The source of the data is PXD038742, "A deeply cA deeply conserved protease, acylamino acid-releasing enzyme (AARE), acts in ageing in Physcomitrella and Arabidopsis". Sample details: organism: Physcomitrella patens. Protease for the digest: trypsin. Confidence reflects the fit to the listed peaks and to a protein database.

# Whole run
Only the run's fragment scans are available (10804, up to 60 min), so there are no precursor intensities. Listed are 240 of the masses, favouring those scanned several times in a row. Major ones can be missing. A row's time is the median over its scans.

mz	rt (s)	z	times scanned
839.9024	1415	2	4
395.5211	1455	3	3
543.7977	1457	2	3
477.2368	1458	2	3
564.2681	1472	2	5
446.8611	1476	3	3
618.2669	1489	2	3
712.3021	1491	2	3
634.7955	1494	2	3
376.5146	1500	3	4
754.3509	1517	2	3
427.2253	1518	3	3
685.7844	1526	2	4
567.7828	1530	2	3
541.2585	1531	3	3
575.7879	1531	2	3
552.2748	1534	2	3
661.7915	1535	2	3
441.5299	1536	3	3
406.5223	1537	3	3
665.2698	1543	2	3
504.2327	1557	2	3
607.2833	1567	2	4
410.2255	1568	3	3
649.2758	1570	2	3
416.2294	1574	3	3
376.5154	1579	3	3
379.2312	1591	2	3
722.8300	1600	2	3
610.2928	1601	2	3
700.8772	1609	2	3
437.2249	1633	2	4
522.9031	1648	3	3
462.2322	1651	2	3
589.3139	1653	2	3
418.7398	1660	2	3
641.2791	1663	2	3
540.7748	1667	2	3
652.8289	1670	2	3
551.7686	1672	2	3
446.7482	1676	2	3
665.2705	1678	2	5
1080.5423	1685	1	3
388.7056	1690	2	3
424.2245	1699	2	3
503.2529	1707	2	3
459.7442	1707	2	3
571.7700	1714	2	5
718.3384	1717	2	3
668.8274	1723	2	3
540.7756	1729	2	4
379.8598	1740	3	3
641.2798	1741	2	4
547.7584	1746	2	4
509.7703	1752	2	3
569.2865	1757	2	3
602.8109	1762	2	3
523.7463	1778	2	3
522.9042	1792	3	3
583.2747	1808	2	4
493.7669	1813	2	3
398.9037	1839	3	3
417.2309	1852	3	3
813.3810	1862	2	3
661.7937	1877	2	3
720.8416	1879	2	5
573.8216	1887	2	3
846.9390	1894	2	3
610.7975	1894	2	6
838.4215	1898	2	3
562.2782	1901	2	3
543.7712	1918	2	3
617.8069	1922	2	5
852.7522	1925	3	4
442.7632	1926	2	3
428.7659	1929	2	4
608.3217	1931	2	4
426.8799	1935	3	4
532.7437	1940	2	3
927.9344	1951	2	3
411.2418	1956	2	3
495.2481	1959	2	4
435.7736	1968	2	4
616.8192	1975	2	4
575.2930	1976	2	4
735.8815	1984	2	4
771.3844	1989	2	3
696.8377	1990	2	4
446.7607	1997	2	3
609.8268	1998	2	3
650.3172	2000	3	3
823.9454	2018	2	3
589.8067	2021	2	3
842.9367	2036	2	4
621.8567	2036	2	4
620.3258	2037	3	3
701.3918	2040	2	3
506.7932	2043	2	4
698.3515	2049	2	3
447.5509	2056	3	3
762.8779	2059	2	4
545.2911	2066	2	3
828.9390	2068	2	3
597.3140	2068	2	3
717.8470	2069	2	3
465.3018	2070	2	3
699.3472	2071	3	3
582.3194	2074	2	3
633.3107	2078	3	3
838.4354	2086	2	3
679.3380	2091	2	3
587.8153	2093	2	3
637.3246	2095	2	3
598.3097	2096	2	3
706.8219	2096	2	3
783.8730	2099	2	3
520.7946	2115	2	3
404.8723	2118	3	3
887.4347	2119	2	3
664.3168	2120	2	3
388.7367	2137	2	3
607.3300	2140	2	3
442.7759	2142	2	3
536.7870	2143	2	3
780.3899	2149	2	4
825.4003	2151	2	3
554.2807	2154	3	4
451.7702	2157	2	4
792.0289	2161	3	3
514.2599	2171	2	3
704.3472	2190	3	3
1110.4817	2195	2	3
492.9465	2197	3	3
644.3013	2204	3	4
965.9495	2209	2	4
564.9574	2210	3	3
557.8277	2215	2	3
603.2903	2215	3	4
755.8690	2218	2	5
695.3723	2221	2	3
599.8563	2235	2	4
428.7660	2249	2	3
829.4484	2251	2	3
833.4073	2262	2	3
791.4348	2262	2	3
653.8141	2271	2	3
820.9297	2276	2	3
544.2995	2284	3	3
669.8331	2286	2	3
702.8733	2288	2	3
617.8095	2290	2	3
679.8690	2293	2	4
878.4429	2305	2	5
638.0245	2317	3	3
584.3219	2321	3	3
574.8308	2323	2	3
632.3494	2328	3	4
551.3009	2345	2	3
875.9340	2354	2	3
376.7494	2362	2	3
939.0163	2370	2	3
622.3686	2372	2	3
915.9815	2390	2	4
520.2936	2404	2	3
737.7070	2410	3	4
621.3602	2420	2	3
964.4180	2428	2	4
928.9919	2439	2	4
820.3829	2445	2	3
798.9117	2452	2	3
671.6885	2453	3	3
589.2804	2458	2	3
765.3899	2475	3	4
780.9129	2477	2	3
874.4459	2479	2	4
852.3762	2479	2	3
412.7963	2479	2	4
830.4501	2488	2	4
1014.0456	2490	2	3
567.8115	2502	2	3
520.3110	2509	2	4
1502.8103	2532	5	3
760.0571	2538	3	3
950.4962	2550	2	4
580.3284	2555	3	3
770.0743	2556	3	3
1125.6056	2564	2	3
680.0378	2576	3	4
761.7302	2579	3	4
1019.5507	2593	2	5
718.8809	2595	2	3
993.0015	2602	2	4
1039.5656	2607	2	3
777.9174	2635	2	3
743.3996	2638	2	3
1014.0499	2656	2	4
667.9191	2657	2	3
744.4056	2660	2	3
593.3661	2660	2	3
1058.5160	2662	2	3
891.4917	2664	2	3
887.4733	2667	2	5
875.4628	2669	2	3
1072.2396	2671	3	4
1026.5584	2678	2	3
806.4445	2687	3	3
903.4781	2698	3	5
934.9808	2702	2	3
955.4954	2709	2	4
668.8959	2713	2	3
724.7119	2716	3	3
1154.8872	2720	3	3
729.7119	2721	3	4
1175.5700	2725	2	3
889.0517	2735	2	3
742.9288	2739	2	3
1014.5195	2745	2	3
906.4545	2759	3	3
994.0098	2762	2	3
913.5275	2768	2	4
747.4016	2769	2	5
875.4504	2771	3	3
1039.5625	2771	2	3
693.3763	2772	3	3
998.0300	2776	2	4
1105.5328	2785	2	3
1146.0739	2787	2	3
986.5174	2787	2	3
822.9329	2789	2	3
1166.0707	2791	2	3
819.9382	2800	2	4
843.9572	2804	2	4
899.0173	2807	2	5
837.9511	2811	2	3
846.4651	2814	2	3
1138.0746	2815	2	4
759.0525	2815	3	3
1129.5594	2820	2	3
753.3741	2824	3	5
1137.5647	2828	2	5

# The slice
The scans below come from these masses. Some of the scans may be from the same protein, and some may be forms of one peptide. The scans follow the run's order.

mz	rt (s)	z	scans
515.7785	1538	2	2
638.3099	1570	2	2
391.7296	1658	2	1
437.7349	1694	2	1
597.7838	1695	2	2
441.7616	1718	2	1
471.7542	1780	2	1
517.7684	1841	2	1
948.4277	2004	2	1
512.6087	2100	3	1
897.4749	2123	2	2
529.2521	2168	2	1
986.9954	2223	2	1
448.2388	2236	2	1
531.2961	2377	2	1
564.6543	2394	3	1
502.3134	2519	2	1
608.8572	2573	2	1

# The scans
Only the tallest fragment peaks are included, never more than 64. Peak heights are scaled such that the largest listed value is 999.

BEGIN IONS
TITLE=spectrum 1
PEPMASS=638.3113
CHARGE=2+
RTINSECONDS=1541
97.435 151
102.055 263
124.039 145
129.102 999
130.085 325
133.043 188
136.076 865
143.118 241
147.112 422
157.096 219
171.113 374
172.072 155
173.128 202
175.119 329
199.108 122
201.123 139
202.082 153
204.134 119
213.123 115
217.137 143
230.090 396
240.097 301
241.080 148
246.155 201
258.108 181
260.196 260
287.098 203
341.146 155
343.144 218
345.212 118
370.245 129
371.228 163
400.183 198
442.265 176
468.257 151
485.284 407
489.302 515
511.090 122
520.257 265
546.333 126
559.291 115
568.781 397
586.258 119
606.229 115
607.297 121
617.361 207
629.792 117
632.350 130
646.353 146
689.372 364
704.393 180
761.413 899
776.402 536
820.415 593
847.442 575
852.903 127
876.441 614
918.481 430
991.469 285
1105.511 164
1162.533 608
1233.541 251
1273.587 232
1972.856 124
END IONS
Annotation: 129.102 y1-H2O, 761.413 y7, 876.441 y8, 1162.533 y11, 489.302 y4, 147.112 y1, 171.113 b2, 130.085 y1-NH3, 991.469 y9, 260.196 y2, 143.118 a2, 617.361 y5, 287.098 int(GND), 400.183 b4, 704.393 y6, 1105.511 y10, 371.228 y3-NH3, 370.245 y3-H2O, 629.792 p-NH3++
Top hit: IGNDDGSQTQLK
Match probability: 0.99
Protein: Uncharacterized protein (LOC112290244, A0A2K1JLG2, Physcomitrium patens)

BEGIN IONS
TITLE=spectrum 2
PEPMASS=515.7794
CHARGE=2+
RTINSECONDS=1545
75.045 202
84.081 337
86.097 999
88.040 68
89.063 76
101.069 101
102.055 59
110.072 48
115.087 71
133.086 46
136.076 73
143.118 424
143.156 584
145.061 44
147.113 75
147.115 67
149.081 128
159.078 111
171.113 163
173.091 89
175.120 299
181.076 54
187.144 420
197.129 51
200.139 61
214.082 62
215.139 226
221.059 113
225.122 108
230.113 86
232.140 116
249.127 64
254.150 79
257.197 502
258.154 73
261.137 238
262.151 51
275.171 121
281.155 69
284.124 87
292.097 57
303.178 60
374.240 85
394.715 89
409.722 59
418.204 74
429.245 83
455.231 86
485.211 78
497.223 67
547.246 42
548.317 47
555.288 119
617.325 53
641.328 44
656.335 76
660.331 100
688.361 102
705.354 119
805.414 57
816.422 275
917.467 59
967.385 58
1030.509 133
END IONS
Annotation: 86.097 imm. L/I, 187.144 a2, 84.081 imm. K-NH3, 816.422 y9, 215.139 b2, 275.171 y3, 688.361 y7, 230.113 int(TGA), 374.240 y4, 254.150 b3-H2O, 147.113 y1, 102.055 imm. E, 917.467 y10, 617.325 y6, 197.129 b2-H2O
Top hit: ITGAANEVAGK
Match probability: 0.99
Protein: Cyanobacterial aminoacyl-tRNA synthetase CAAD domain-containing protein (LOC112286070, A0A2K1K7R8, Physcomitrium patens)

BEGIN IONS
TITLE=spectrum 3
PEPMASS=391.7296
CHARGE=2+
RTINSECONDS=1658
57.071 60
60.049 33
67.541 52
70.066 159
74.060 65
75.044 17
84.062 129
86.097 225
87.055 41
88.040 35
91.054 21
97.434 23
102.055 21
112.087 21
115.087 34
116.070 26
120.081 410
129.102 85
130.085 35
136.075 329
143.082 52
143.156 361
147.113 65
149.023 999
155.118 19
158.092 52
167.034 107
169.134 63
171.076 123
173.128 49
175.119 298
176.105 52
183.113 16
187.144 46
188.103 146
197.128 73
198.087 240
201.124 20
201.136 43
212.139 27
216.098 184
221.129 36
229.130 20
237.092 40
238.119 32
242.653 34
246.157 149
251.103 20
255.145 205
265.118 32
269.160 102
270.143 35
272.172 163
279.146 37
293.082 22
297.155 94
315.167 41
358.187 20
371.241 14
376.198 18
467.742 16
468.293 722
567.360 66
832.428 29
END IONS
Annotation: 468.293 y4, 175.119 y1, 198.087 b2-H2O, 255.145 y2-NH3, 216.098 b2, 272.172 y2, 70.066 imm. P, 188.103 a2, 297.155 b3-H2O, 567.360 y5, 74.060 imm. T, 158.092 y1-NH3, 87.055 a1, 315.167 b3, 112.087 imm. R-NH3, 371.241 y3
Top hit: NTVPVPR
Match probability: 0.65
Runners-up: TNVPVPR - 0.10

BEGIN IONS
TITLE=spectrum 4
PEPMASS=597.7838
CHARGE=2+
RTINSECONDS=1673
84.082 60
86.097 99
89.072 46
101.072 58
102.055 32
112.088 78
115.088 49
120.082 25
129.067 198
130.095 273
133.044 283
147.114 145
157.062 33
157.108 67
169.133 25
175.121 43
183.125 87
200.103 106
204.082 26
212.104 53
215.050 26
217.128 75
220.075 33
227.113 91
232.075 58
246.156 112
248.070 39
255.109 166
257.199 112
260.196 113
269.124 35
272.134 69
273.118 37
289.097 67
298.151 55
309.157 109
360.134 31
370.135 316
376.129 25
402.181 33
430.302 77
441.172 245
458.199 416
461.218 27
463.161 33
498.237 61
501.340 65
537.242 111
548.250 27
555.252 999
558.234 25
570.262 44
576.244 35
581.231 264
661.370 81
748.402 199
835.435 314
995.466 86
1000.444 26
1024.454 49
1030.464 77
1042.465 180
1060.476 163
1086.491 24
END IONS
Annotation: 835.435 y8, 133.044 imm. C(cam), 748.402 y7, 129.067 b2, 147.114 y1, 260.196 y2, 200.103 b3, 86.097 imm. L/I, 995.466 y9, 661.370 y6, 430.302 y4, 289.097 int(GAC(cam)), 501.340 y5, 498.237 y9++, 84.082 imm. K-NH3, 101.072 a2, 402.181 int(C(cam)AGI), 360.134 b4, 376.129 int(GAC(cam)S)
Top hit: AGAC(cam)SSC(cam)AGIIK
Match probability: 0.99
Protein: Ferredoxin, chloroplastic (PETF, O04166, Physcomitrium patens)

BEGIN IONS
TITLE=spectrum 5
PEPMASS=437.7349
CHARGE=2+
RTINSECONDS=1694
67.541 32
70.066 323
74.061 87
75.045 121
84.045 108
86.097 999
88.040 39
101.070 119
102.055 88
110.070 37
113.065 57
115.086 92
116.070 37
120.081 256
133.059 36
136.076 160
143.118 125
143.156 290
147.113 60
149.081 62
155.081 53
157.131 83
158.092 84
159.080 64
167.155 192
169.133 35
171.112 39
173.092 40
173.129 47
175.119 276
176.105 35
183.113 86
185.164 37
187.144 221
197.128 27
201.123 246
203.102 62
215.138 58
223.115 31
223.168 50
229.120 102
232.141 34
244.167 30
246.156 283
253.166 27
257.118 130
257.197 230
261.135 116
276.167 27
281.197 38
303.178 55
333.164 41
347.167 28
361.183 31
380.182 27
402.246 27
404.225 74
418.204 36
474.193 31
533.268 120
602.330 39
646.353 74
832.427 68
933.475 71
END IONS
Annotation: 86.097 imm. L/I, 175.119 y1, 201.123 a2, 533.268 y4, 101.070 imm. Q, 84.045 imm. E-H2O, 229.120 b2, 102.055 imm. E, 74.061 imm. T, 158.092 y1-NH3, 404.225 y3, 646.353 y5, 88.040 imm. D, 276.167 y2
Top hit: LDIEQTR
Match probability: 0.98
Protein: Acyl-CoA dehydrogenase family member 11 (LOC112295055, A0A2K1J1Y7, Physcomitrium patens)

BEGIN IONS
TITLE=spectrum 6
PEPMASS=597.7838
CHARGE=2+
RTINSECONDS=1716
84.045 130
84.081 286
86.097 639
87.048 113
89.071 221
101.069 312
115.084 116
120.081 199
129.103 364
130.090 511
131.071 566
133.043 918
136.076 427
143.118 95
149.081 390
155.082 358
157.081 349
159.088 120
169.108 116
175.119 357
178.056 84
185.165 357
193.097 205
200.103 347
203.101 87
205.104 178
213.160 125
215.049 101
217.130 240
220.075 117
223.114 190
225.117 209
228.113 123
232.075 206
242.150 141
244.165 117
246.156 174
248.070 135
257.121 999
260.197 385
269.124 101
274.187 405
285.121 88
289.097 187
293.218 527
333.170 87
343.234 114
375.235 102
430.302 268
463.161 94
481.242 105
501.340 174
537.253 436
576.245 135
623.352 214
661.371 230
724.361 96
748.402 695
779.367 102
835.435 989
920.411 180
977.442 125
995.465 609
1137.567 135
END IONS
Same precursor as scan 4. Shared peaks include scan 4's b3, y2, y4, y5, y6, y7, y8 and y9.
Annotation: 835.435 y8, 133.043 imm. C(cam), 748.402 y7, 86.097 imm. L/I, 995.465 y9, 260.197 y2, 129.103 y1-H2O, 200.103 b3, 101.069 a2, 84.081 imm. K-NH3, 430.302 y4, 661.371 y6, 289.097 int(GAC(cam)), 501.340 y5, 242.150 int(AGI)
Top hit: AGAC(cam)SSC(cam)AGIIK
Match probability: 0.99
Protein: Ferredoxin, chloroplastic (PETF, O04166, Physcomitrium patens)

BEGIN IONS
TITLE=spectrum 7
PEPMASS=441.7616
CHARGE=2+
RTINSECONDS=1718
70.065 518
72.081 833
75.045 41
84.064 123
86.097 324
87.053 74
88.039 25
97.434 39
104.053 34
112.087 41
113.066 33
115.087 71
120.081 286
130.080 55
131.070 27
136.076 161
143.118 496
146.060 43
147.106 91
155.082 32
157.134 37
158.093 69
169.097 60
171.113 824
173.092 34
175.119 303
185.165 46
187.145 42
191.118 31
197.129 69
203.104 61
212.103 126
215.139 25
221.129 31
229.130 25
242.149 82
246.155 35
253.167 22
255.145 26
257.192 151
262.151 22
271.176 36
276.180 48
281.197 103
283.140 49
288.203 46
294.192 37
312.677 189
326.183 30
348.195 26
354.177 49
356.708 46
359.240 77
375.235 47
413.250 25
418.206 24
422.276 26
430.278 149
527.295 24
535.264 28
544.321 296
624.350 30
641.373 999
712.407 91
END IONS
Annotation: 641.373 y6, 72.081 imm. V, 171.113 b2, 70.065 imm. P, 143.118 a2, 86.097 imm. L/I, 175.119 y1, 544.321 y5, 312.677 y6-NH3++, 430.278 y4, 212.103 int(PN), 712.407 y7, 242.149 b3, 359.240 y3, 158.093 y1-NH3, 169.097 int(AP), 354.177 int(AAPN), 283.140 int(APN), 288.203 y2, 356.708 y7++, 112.087 imm. R-NH3, 271.176 y2-NH3, 624.350 y6-NH3, 348.195 y7-NH3++, 413.250 y4-NH3, 527.295 y5-NH3
Top hit: VAAPNAALR
Match probability: 0.99
Protein: Acyl-CoA dehydrogenase family member 11 (LOC112295055, A0A2K1J1Y7, Physcomitrium patens)

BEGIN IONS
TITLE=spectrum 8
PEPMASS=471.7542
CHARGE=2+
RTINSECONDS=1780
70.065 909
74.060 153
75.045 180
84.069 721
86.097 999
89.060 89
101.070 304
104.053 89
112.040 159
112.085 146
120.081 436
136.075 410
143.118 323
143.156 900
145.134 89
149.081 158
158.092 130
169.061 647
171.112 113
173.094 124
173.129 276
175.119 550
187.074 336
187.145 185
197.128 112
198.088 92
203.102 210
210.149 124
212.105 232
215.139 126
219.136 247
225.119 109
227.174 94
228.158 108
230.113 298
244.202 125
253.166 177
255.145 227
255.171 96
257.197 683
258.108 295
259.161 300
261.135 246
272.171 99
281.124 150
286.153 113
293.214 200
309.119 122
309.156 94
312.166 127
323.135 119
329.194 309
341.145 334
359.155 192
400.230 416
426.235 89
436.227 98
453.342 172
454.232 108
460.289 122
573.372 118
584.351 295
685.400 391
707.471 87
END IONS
Annotation: 86.097 imm. L/I, 70.065 imm. P, 169.061 b2-H2O, 175.119 y1, 400.230 y4, 685.400 y7, 187.074 b2, 341.145 b4-H2O, 329.194 y3, 230.113 a3, 584.351 y6, 258.108 b3, 255.145 y2-NH3, 359.155 b4, 187.145 int(TL-CO), 74.060 imm. T, 112.085 imm. R-NH3, 158.092 y1-NH3, 312.166 y3-NH3, 215.139 int(TL), 197.128 int(TL-H2O), 454.232 b5-H2O, 272.171 y2
Top hit: (ac)-SGATLAAGPR
Match probability: 0.99
Protein: DUF7733 domain-containing protein (PHYPA_016695, A0A2K1JS01, Physcomitrium patens)

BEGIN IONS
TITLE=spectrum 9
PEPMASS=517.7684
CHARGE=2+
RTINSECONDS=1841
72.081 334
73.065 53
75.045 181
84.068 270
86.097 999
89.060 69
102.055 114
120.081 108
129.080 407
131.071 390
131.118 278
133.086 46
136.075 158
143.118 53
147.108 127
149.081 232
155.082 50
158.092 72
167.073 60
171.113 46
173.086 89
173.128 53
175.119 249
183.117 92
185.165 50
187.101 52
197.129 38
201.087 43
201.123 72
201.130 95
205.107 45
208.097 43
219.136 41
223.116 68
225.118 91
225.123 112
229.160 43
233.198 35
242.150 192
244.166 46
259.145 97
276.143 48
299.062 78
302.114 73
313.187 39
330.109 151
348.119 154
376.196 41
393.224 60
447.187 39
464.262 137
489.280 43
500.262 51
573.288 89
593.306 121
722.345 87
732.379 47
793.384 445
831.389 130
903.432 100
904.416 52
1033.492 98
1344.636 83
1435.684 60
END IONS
Annotation: 86.097 imm. L/I, 793.384 y7, 175.119 y1, 242.150 b2, 464.262 y4, 593.306 y5, 102.055 imm. E, 225.123 b2-NH3, 120.081 imm. F, 903.432 y8-H2O, 722.345 y6, 158.092 y1-NH3, 393.224 y3, 904.416 y8-NH3, 376.196 y3-NH3, 313.187 b3
Top hit: LQAEEAAFR
Match probability: 0.99
Protein: Uncharacterized protein (LOC112277888, A0A2K1IB77, Physcomitrium patens)

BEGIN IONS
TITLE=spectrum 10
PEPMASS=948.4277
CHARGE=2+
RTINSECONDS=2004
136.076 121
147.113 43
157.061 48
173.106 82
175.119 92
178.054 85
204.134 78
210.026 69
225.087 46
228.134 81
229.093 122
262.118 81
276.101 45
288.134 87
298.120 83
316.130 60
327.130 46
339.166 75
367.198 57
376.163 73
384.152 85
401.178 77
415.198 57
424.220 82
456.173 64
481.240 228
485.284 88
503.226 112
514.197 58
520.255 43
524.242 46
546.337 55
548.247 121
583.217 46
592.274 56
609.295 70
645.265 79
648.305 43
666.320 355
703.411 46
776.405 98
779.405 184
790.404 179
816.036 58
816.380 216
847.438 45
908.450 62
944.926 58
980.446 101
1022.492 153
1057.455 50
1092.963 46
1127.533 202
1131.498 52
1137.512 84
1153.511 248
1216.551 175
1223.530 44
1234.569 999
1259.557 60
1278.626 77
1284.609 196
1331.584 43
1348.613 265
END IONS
Annotation: 1234.569 y12, 666.320 y7, 1348.613 y13, 481.240 y5, 779.405 y8, 1216.551 y12-H2O, 1022.492 y10, 229.093 int(NN), 548.247 b5, 136.076 imm. Y, 384.152 b4-NH3, 1137.512 y11, 424.220 y4, 262.118 int(NF), 645.265 b6-NH3, 204.134 y2, 401.178 b4, 376.163 int(NNF), 609.295 y6, 456.173 int(PDNE), 908.450 y9, 367.198 y3, 592.274 y6-NH3, 327.130 int(NPD), 1331.584 y13-NH3, 520.255 a5, 147.113 y1
Top hit: ATNNFNPDNELGQGGYGK
Match probability: 0.99
Protein: non-specific serine/threonine protein kinase (LOC112275963, A0A2K1IKE5, Physcomitrium patens)

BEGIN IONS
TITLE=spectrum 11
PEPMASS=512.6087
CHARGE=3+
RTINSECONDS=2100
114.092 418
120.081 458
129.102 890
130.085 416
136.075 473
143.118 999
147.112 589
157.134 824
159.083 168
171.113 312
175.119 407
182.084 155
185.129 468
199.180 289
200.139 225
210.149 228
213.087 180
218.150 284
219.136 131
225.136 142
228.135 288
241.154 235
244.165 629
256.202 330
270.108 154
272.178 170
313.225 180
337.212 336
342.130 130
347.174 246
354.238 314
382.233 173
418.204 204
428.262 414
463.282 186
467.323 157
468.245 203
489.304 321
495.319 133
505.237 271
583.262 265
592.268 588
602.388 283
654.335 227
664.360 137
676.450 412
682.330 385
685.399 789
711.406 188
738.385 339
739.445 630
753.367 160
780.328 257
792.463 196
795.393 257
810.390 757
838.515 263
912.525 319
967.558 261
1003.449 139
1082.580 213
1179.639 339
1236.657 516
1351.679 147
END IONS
Annotation: 129.102 y1-H2O, 157.134 a2, 739.445 y7, 147.112 y1, 1236.657 y12, 185.129 b2, 130.085 y1-NH3, 1179.639 y11, 489.304 y5, 218.150 y2, 602.388 y6, 838.515 y8, 967.558 y9, 200.139 y2-H2O, 1082.580 y10, 313.225 y3-H2O, 270.108 int(DGP), 1351.679 y13, 342.130 int(PDE)
Top hit: LADGPDEVHLGTIAK
Match probability: 0.99
Protein: Acyl-CoA dehydrogenase family member 11 (LOC112295055, A0A2K1J1Y7, Physcomitrium patens)

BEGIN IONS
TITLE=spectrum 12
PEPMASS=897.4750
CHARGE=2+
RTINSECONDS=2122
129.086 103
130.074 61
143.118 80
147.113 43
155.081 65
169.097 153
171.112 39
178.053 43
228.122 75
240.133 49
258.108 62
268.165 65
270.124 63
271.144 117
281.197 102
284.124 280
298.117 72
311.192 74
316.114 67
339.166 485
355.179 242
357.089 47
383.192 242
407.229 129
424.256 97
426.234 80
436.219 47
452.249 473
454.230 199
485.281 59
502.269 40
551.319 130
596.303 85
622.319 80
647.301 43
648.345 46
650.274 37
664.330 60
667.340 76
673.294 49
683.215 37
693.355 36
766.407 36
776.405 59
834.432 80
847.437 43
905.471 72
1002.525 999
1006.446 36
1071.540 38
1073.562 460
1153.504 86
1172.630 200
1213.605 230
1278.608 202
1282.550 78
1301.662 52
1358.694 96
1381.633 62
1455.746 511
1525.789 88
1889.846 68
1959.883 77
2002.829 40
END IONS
Annotation: 1002.525 y9, 1455.746 y14, 1073.562 y10, 284.124 int(PGE), 383.192 int(PGEV), 1172.630 y11, 454.230 int(VQEP), 407.229 y3, 1358.694 y13, 596.303 int(PAAVQE), 834.432 y7, 622.319 b7, 143.118 a2, 905.471 y8, 268.165 b3, 664.330 y5, 1301.662 y12, 240.133 int(APA), 147.113 y1, 647.301 y5-NH3, 171.112 b2
Top hit: AVPAPGEVAPAAVQEPYK
Match probability: 0.99
Protein: Uncharacterized protein (LOC112277888, A0A2K1IB77, Physcomitrium patens)
Probably co-isolated: EGEVVEFQVESSEDGR, charge 2, m/z 898.40; its peaks: 316.114 b3, 650.274 y6, 1006.446 y9, 1153.504 y10, 1282.550 y11

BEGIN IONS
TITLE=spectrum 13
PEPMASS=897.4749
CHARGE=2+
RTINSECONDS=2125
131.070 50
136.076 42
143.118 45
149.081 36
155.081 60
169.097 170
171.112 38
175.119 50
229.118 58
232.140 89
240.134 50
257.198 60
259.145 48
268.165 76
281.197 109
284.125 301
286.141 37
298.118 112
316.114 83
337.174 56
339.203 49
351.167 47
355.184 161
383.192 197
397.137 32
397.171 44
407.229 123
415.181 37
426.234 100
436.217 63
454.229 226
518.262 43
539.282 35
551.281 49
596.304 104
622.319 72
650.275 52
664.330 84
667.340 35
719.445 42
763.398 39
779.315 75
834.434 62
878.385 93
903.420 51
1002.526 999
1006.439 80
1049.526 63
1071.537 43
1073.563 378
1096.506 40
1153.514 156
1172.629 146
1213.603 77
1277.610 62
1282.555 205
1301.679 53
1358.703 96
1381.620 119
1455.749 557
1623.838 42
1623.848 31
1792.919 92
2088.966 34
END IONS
The same precursor as scan 12 and at about the same time. Recurring here: scan 12's y5, y7, y9, y10, y11, y12, y13 and y14.
Annotation: 1002.526 y9, 1455.749 y14, 1073.563 y10, 284.125 int(PGE), 454.229 int(VQEP), 383.192 int(PGEV), 169.097 int(PA), 1172.629 y11, 407.229 y3, 596.304 int(PAAVQE), 1358.703 y13, 664.330 y5, 268.165 b3, 622.319 b7, 834.434 y7, 155.081 int(PG), 229.118 int(EV), 1301.679 y12, 240.134 int(APA), 339.203 b4, 551.281 int(PAPGEV), 143.118 a2, 518.262 y4-H2O, 1623.838 y16, 136.076 imm. Y, 763.398 y6, 171.112 b2, 286.141 int(GEV)
Top hit: AVPAPGEVAPAAVQEPYK
Match probability: 0.99
Protein: Uncharacterized protein (LOC112277888, A0A2K1IB77, Physcomitrium patens)
Probably co-isolated: EGEVVEFQVESSEDGR, charge 2, m/z 898.40; its peaks: 175.119 y1, 232.140 y2, 316.114 b3, 415.181 b4, 650.275 y6, 779.315 y7, 878.385 y8, 1006.439 y9, 1153.514 y10, 1282.555 y11, 1381.620 y12

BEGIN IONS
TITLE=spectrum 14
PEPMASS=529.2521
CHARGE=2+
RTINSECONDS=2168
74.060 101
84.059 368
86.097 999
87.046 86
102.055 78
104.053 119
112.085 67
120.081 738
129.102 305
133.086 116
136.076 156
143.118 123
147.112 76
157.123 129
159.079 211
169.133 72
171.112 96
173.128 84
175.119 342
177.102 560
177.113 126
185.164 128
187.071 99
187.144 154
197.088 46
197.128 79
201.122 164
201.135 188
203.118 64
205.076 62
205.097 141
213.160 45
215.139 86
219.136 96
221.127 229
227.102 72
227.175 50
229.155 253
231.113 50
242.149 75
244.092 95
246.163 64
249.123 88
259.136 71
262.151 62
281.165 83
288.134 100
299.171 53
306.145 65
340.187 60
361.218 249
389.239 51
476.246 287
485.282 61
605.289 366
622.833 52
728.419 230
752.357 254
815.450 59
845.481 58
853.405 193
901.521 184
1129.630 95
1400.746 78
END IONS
Annotation: 120.081 imm. F, 177.102 a2, 605.289 y5, 175.119 y1, 476.246 y4, 752.357 y6, 361.218 y3, 853.405 y7, 205.097 b2, 74.060 imm. T, 288.134 b3-H2O, 102.055 imm. E, 306.145 b3, 262.151 y2
Top hit: GFTFEDVSR
Match probability: 0.99
Protein: non-specific serine/threonine protein kinase (LOC112275963, A0A2K1IKE5, Physcomitrium patens)

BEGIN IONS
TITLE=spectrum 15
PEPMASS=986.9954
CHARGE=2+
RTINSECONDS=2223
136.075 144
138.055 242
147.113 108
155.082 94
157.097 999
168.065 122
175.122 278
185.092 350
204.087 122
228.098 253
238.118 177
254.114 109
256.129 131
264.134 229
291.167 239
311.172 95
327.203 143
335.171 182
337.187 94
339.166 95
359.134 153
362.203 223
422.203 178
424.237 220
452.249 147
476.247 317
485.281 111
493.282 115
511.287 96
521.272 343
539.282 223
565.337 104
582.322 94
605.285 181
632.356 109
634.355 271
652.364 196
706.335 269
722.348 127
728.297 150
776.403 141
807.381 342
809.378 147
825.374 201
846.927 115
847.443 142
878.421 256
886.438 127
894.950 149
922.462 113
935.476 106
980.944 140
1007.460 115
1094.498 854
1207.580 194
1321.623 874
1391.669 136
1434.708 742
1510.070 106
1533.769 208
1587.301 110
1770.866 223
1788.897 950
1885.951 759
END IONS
Annotation: 157.097 a2, 1788.897 y18, 1321.623 y13, 1094.498 y11, 1885.951 y19, 1434.708 y14, 185.092 b2, 521.272 b6-H2O, 807.381 y8, 476.247 y5, 634.355 b7-H2O, 706.335 y7, 878.421 y9, 291.167 y3, 264.134 b3-H2O, 362.203 y4, 539.282 b6, 1533.769 y15, 652.364 b7, 1207.580 y12, 605.285 y6, 422.203 b5-H2O, 238.118 int(PGT-H2O), 894.950 y18++, 452.249 int(PPGTV), 327.203 int(VLN), 256.129 int(PGT), 886.438 y18-NH3++, 1007.460 y10, 147.113 y1, 565.337 int(PPGTVL), 511.287 a6, 339.166 b4, 311.172 a4, 155.082 int(PG), 582.322 int(PGTVLN)
Top hit: SPPGTVLNLSEATTENAGSK
Match probability: 0.99
Protein: CBM20 domain-containing protein (LOC112295256, A0A2K1J155, Physcomitrium patens)

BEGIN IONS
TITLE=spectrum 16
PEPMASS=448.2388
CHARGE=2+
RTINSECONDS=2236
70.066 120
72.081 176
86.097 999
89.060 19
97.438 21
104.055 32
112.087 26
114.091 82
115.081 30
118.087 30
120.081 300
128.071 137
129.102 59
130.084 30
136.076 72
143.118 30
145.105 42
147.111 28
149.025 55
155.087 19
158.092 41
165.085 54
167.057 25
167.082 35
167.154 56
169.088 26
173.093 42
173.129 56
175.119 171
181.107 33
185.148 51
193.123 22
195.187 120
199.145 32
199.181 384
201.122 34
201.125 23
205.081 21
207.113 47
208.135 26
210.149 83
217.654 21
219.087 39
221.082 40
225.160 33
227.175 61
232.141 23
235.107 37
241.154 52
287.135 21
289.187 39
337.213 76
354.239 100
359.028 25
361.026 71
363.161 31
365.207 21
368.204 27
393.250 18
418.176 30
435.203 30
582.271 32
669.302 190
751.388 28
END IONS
Annotation: 86.097 imm. L/I, 199.181 a2, 120.081 imm. F, 669.302 y5, 175.119 y1, 227.175 b2, 173.129 int(IS-CO), 207.113 int(SF-CO), 158.092 y1-NH3, 235.107 int(SF), 201.122 int(IS), 104.055 imm. M, 582.271 y4, 418.176 y3-NH3, 435.203 y3, 112.087 imm. R-NH3, 287.135 y2-NH3
Top hit: LISFMER
Match probability: 0.95
Protein: Acyl-CoA dehydrogenase family member 11 (LOC112295055, A0A2K1J1Y7, Physcomitrium patens)

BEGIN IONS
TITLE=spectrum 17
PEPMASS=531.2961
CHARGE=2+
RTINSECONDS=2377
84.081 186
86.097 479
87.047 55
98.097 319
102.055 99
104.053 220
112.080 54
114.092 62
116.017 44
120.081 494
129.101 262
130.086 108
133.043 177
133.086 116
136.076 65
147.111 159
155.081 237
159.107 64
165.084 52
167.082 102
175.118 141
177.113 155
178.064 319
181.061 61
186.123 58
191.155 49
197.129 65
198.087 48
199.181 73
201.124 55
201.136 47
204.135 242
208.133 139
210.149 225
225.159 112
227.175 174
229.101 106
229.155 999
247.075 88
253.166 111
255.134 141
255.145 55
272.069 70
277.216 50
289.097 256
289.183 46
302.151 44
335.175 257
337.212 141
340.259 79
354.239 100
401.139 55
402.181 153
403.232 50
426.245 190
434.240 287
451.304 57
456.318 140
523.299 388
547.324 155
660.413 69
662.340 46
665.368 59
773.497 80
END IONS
Annotation: 86.097 imm. L/I, 434.240 y4, 129.101 y1-H2O, 335.175 y3, 289.097 b2, 204.135 y2, 104.053 imm. M, 84.081 imm. K-NH3, 133.043 a1, 147.111 y1, 547.324 y5, 402.181 b3, 130.086 y1-NH3, 773.497 y7, 340.259 int(LLI), 272.069 b2-NH3, 660.413 y6, 186.123 y2-H2O
Top hit: C(cam)QLLIVMGK
Match probability: 0.99
Protein: Acyl-CoA dehydrogenase family member 11 (LOC112295055, A0A2K1J1Y7, Physcomitrium patens)

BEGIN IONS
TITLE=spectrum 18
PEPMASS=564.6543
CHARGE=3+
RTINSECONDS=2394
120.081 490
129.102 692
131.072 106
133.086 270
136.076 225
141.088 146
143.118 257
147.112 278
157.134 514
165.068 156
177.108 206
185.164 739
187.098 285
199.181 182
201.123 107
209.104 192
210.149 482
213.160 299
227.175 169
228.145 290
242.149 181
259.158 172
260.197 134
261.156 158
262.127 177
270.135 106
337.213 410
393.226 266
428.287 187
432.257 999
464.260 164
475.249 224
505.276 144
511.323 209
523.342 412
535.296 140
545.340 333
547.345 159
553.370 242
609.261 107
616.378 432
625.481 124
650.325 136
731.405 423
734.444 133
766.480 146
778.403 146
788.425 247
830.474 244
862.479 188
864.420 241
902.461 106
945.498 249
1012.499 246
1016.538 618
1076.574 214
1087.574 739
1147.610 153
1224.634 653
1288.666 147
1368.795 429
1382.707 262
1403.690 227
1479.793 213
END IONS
Annotation: 432.257 y4, 185.164 a2, 1087.574 y11, 1224.634 y12, 1016.538 y10, 616.378 y6, 731.405 y7, 545.340 y5, 213.160 b2, 393.226 int(AAIH), 945.498 y9, 788.425 y16-NH3++, 830.474 y8, 1076.574 b11, 1479.793 y15, 862.479 b9, 242.149 int(AIG), 1147.610 b12
Top hit: VLAAIHAADVDAIGLSR
Match probability: 0.99
Protein: Acyl-CoA dehydrogenase family member 11 (LOC112295055, A0A2K1J1Y7, Physcomitrium patens)

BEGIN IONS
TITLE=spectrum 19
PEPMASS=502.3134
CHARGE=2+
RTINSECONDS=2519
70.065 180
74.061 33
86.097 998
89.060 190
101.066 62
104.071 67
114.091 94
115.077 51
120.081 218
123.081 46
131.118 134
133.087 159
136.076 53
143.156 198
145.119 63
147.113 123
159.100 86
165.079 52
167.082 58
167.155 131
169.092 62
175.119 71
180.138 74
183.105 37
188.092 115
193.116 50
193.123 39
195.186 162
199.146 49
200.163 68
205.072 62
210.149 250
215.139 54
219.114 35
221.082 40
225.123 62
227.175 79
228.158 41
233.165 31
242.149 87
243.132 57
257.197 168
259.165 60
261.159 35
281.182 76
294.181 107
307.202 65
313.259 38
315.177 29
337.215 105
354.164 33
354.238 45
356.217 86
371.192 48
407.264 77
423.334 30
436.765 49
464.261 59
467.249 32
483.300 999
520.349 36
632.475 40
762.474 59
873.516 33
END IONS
Annotation: 86.097 imm. L/I, 120.081 imm. F, 147.113 y1, 294.181 y2, 242.149 b2, 356.217 int(EII), 407.264 y3, 225.123 b2-NH3, 762.474 y6, 436.765 y7-H2O++, 371.192 b3, 520.349 y4, 354.164 b3-NH3, 467.249 b4-NH3
Top hit: LQEIILFK
Match probability: 0.99
Protein: Uncharacterized protein (LOC112277888, A0A2K1IB77, Physcomitrium patens)

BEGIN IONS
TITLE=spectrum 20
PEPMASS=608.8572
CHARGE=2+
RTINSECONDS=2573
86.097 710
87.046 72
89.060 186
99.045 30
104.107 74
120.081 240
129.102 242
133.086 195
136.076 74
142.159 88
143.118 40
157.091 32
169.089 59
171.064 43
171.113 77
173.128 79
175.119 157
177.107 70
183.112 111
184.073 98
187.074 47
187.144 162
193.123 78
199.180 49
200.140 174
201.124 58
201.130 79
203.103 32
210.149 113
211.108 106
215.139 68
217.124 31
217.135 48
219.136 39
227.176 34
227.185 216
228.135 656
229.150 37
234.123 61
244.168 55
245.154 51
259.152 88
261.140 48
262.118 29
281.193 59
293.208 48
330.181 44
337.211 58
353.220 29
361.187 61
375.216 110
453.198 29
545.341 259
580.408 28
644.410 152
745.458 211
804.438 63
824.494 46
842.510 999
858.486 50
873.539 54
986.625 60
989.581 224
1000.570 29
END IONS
Annotation: 842.510 y8, 86.097 imm. L/I, 228.135 b2, 545.341 y5, 120.081 imm. F, 989.581 y9, 745.458 y7, 200.140 a2, 175.119 y1, 644.410 y6, 183.112 int(TV-H2O), 211.108 b2-NH3, 173.128 int(TV-CO), 171.113 int(GL), 234.123 int(NF-CO), 201.124 int(TV), 824.494 y8-H2O, 143.118 int(GL-CO), 262.118 int(NF)
Top hit: INFPTVGLSLR
Match probability: 0.99
Protein: Plastocyanin-like domain-containing protein (LOC112273318, A0A2K1IW34, Physcomitrium patens)

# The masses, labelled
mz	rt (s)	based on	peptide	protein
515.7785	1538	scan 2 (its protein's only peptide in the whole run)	ITGAANEVAGK	Cyanobacterial aminoacyl-tRNA synthetase CAAD domain-containing protein (A0A2K1K7R8) (rests on one peptide)
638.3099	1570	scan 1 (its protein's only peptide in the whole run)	IGNDDGSQTQLK	Uncharacterized protein (A0A2K1JLG2) (rests on one peptide)
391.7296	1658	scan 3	NTVPVPR (uncertain)	-
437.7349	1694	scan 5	LDIEQTR	Acyl-CoA dehydrogenase family member 11 (A0A2K1J1Y7)
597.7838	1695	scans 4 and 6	AGAC(cam)SSC(cam)AGIIK	PETF
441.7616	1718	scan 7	VAAPNAALR	Acyl-CoA dehydrogenase family member 11 (A0A2K1J1Y7)
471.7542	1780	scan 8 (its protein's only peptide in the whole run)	(ac)-SGATLAAGPR	DUF7733 domain-containing protein (A0A2K1JS01) (rests on one peptide)
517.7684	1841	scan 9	LQAEEAAFR	Uncharacterized protein (A0A2K1IB77)
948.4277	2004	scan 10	ATNNFNPDNELGQGGYGK	non-specific serine/threonine protein kinase (A0A2K1IKE5)
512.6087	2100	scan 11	LADGPDEVHLGTIAK	Acyl-CoA dehydrogenase family member 11 (A0A2K1J1Y7)
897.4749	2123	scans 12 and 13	AVPAPGEVAPAAVQEPYK	Uncharacterized protein (A0A2K1IB77)
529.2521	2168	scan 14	GFTFEDVSR	non-specific serine/threonine protein kinase (A0A2K1IKE5)
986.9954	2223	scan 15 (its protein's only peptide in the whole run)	SPPGTVLNLSEATTENAGSK	CBM20 domain-containing protein (A0A2K1J155) (rests on one peptide)
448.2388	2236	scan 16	LISFMER	Acyl-CoA dehydrogenase family member 11 (A0A2K1J1Y7)
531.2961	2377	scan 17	C(cam)QLLIVMGK	Acyl-CoA dehydrogenase family member 11 (A0A2K1J1Y7)
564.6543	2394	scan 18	VLAAIHAADVDAIGLSR	Acyl-CoA dehydrogenase family member 11 (A0A2K1J1Y7)
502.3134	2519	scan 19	LQEIILFK	Uncharacterized protein (A0A2K1IB77)
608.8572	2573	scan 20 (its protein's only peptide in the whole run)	INFPTVGLSLR	Plastocyanin-like domain-containing protein (A0A2K1IW34) (rests on one peptide)

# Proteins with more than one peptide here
- Scans 5, 7, 11, 16, 17 and 18: 6 peptides of Acyl-CoA dehydrogenase family member 11 (LOC112295055, A0A2K1J1Y7, Physcomitrium patens). These scans cover residues 155-171, 416-422, 600-608, 730-736, 763-771 and 803-817 of its 826 residues.
- Scans 9, 12, 13 and 19: 3 peptides of Uncharacterized protein (LOC112277888, A0A2K1IB77, Physcomitrium patens). These scans cover residues 621-638, 695-702 and 744-752 of its 1259 residues.
- Scans 10 and 14: 2 peptides of non-specific serine/threonine protein kinase (LOC112275963, A0A2K1IKE5, Physcomitrium patens). These scans cover residues 646-672 of its 987 residues.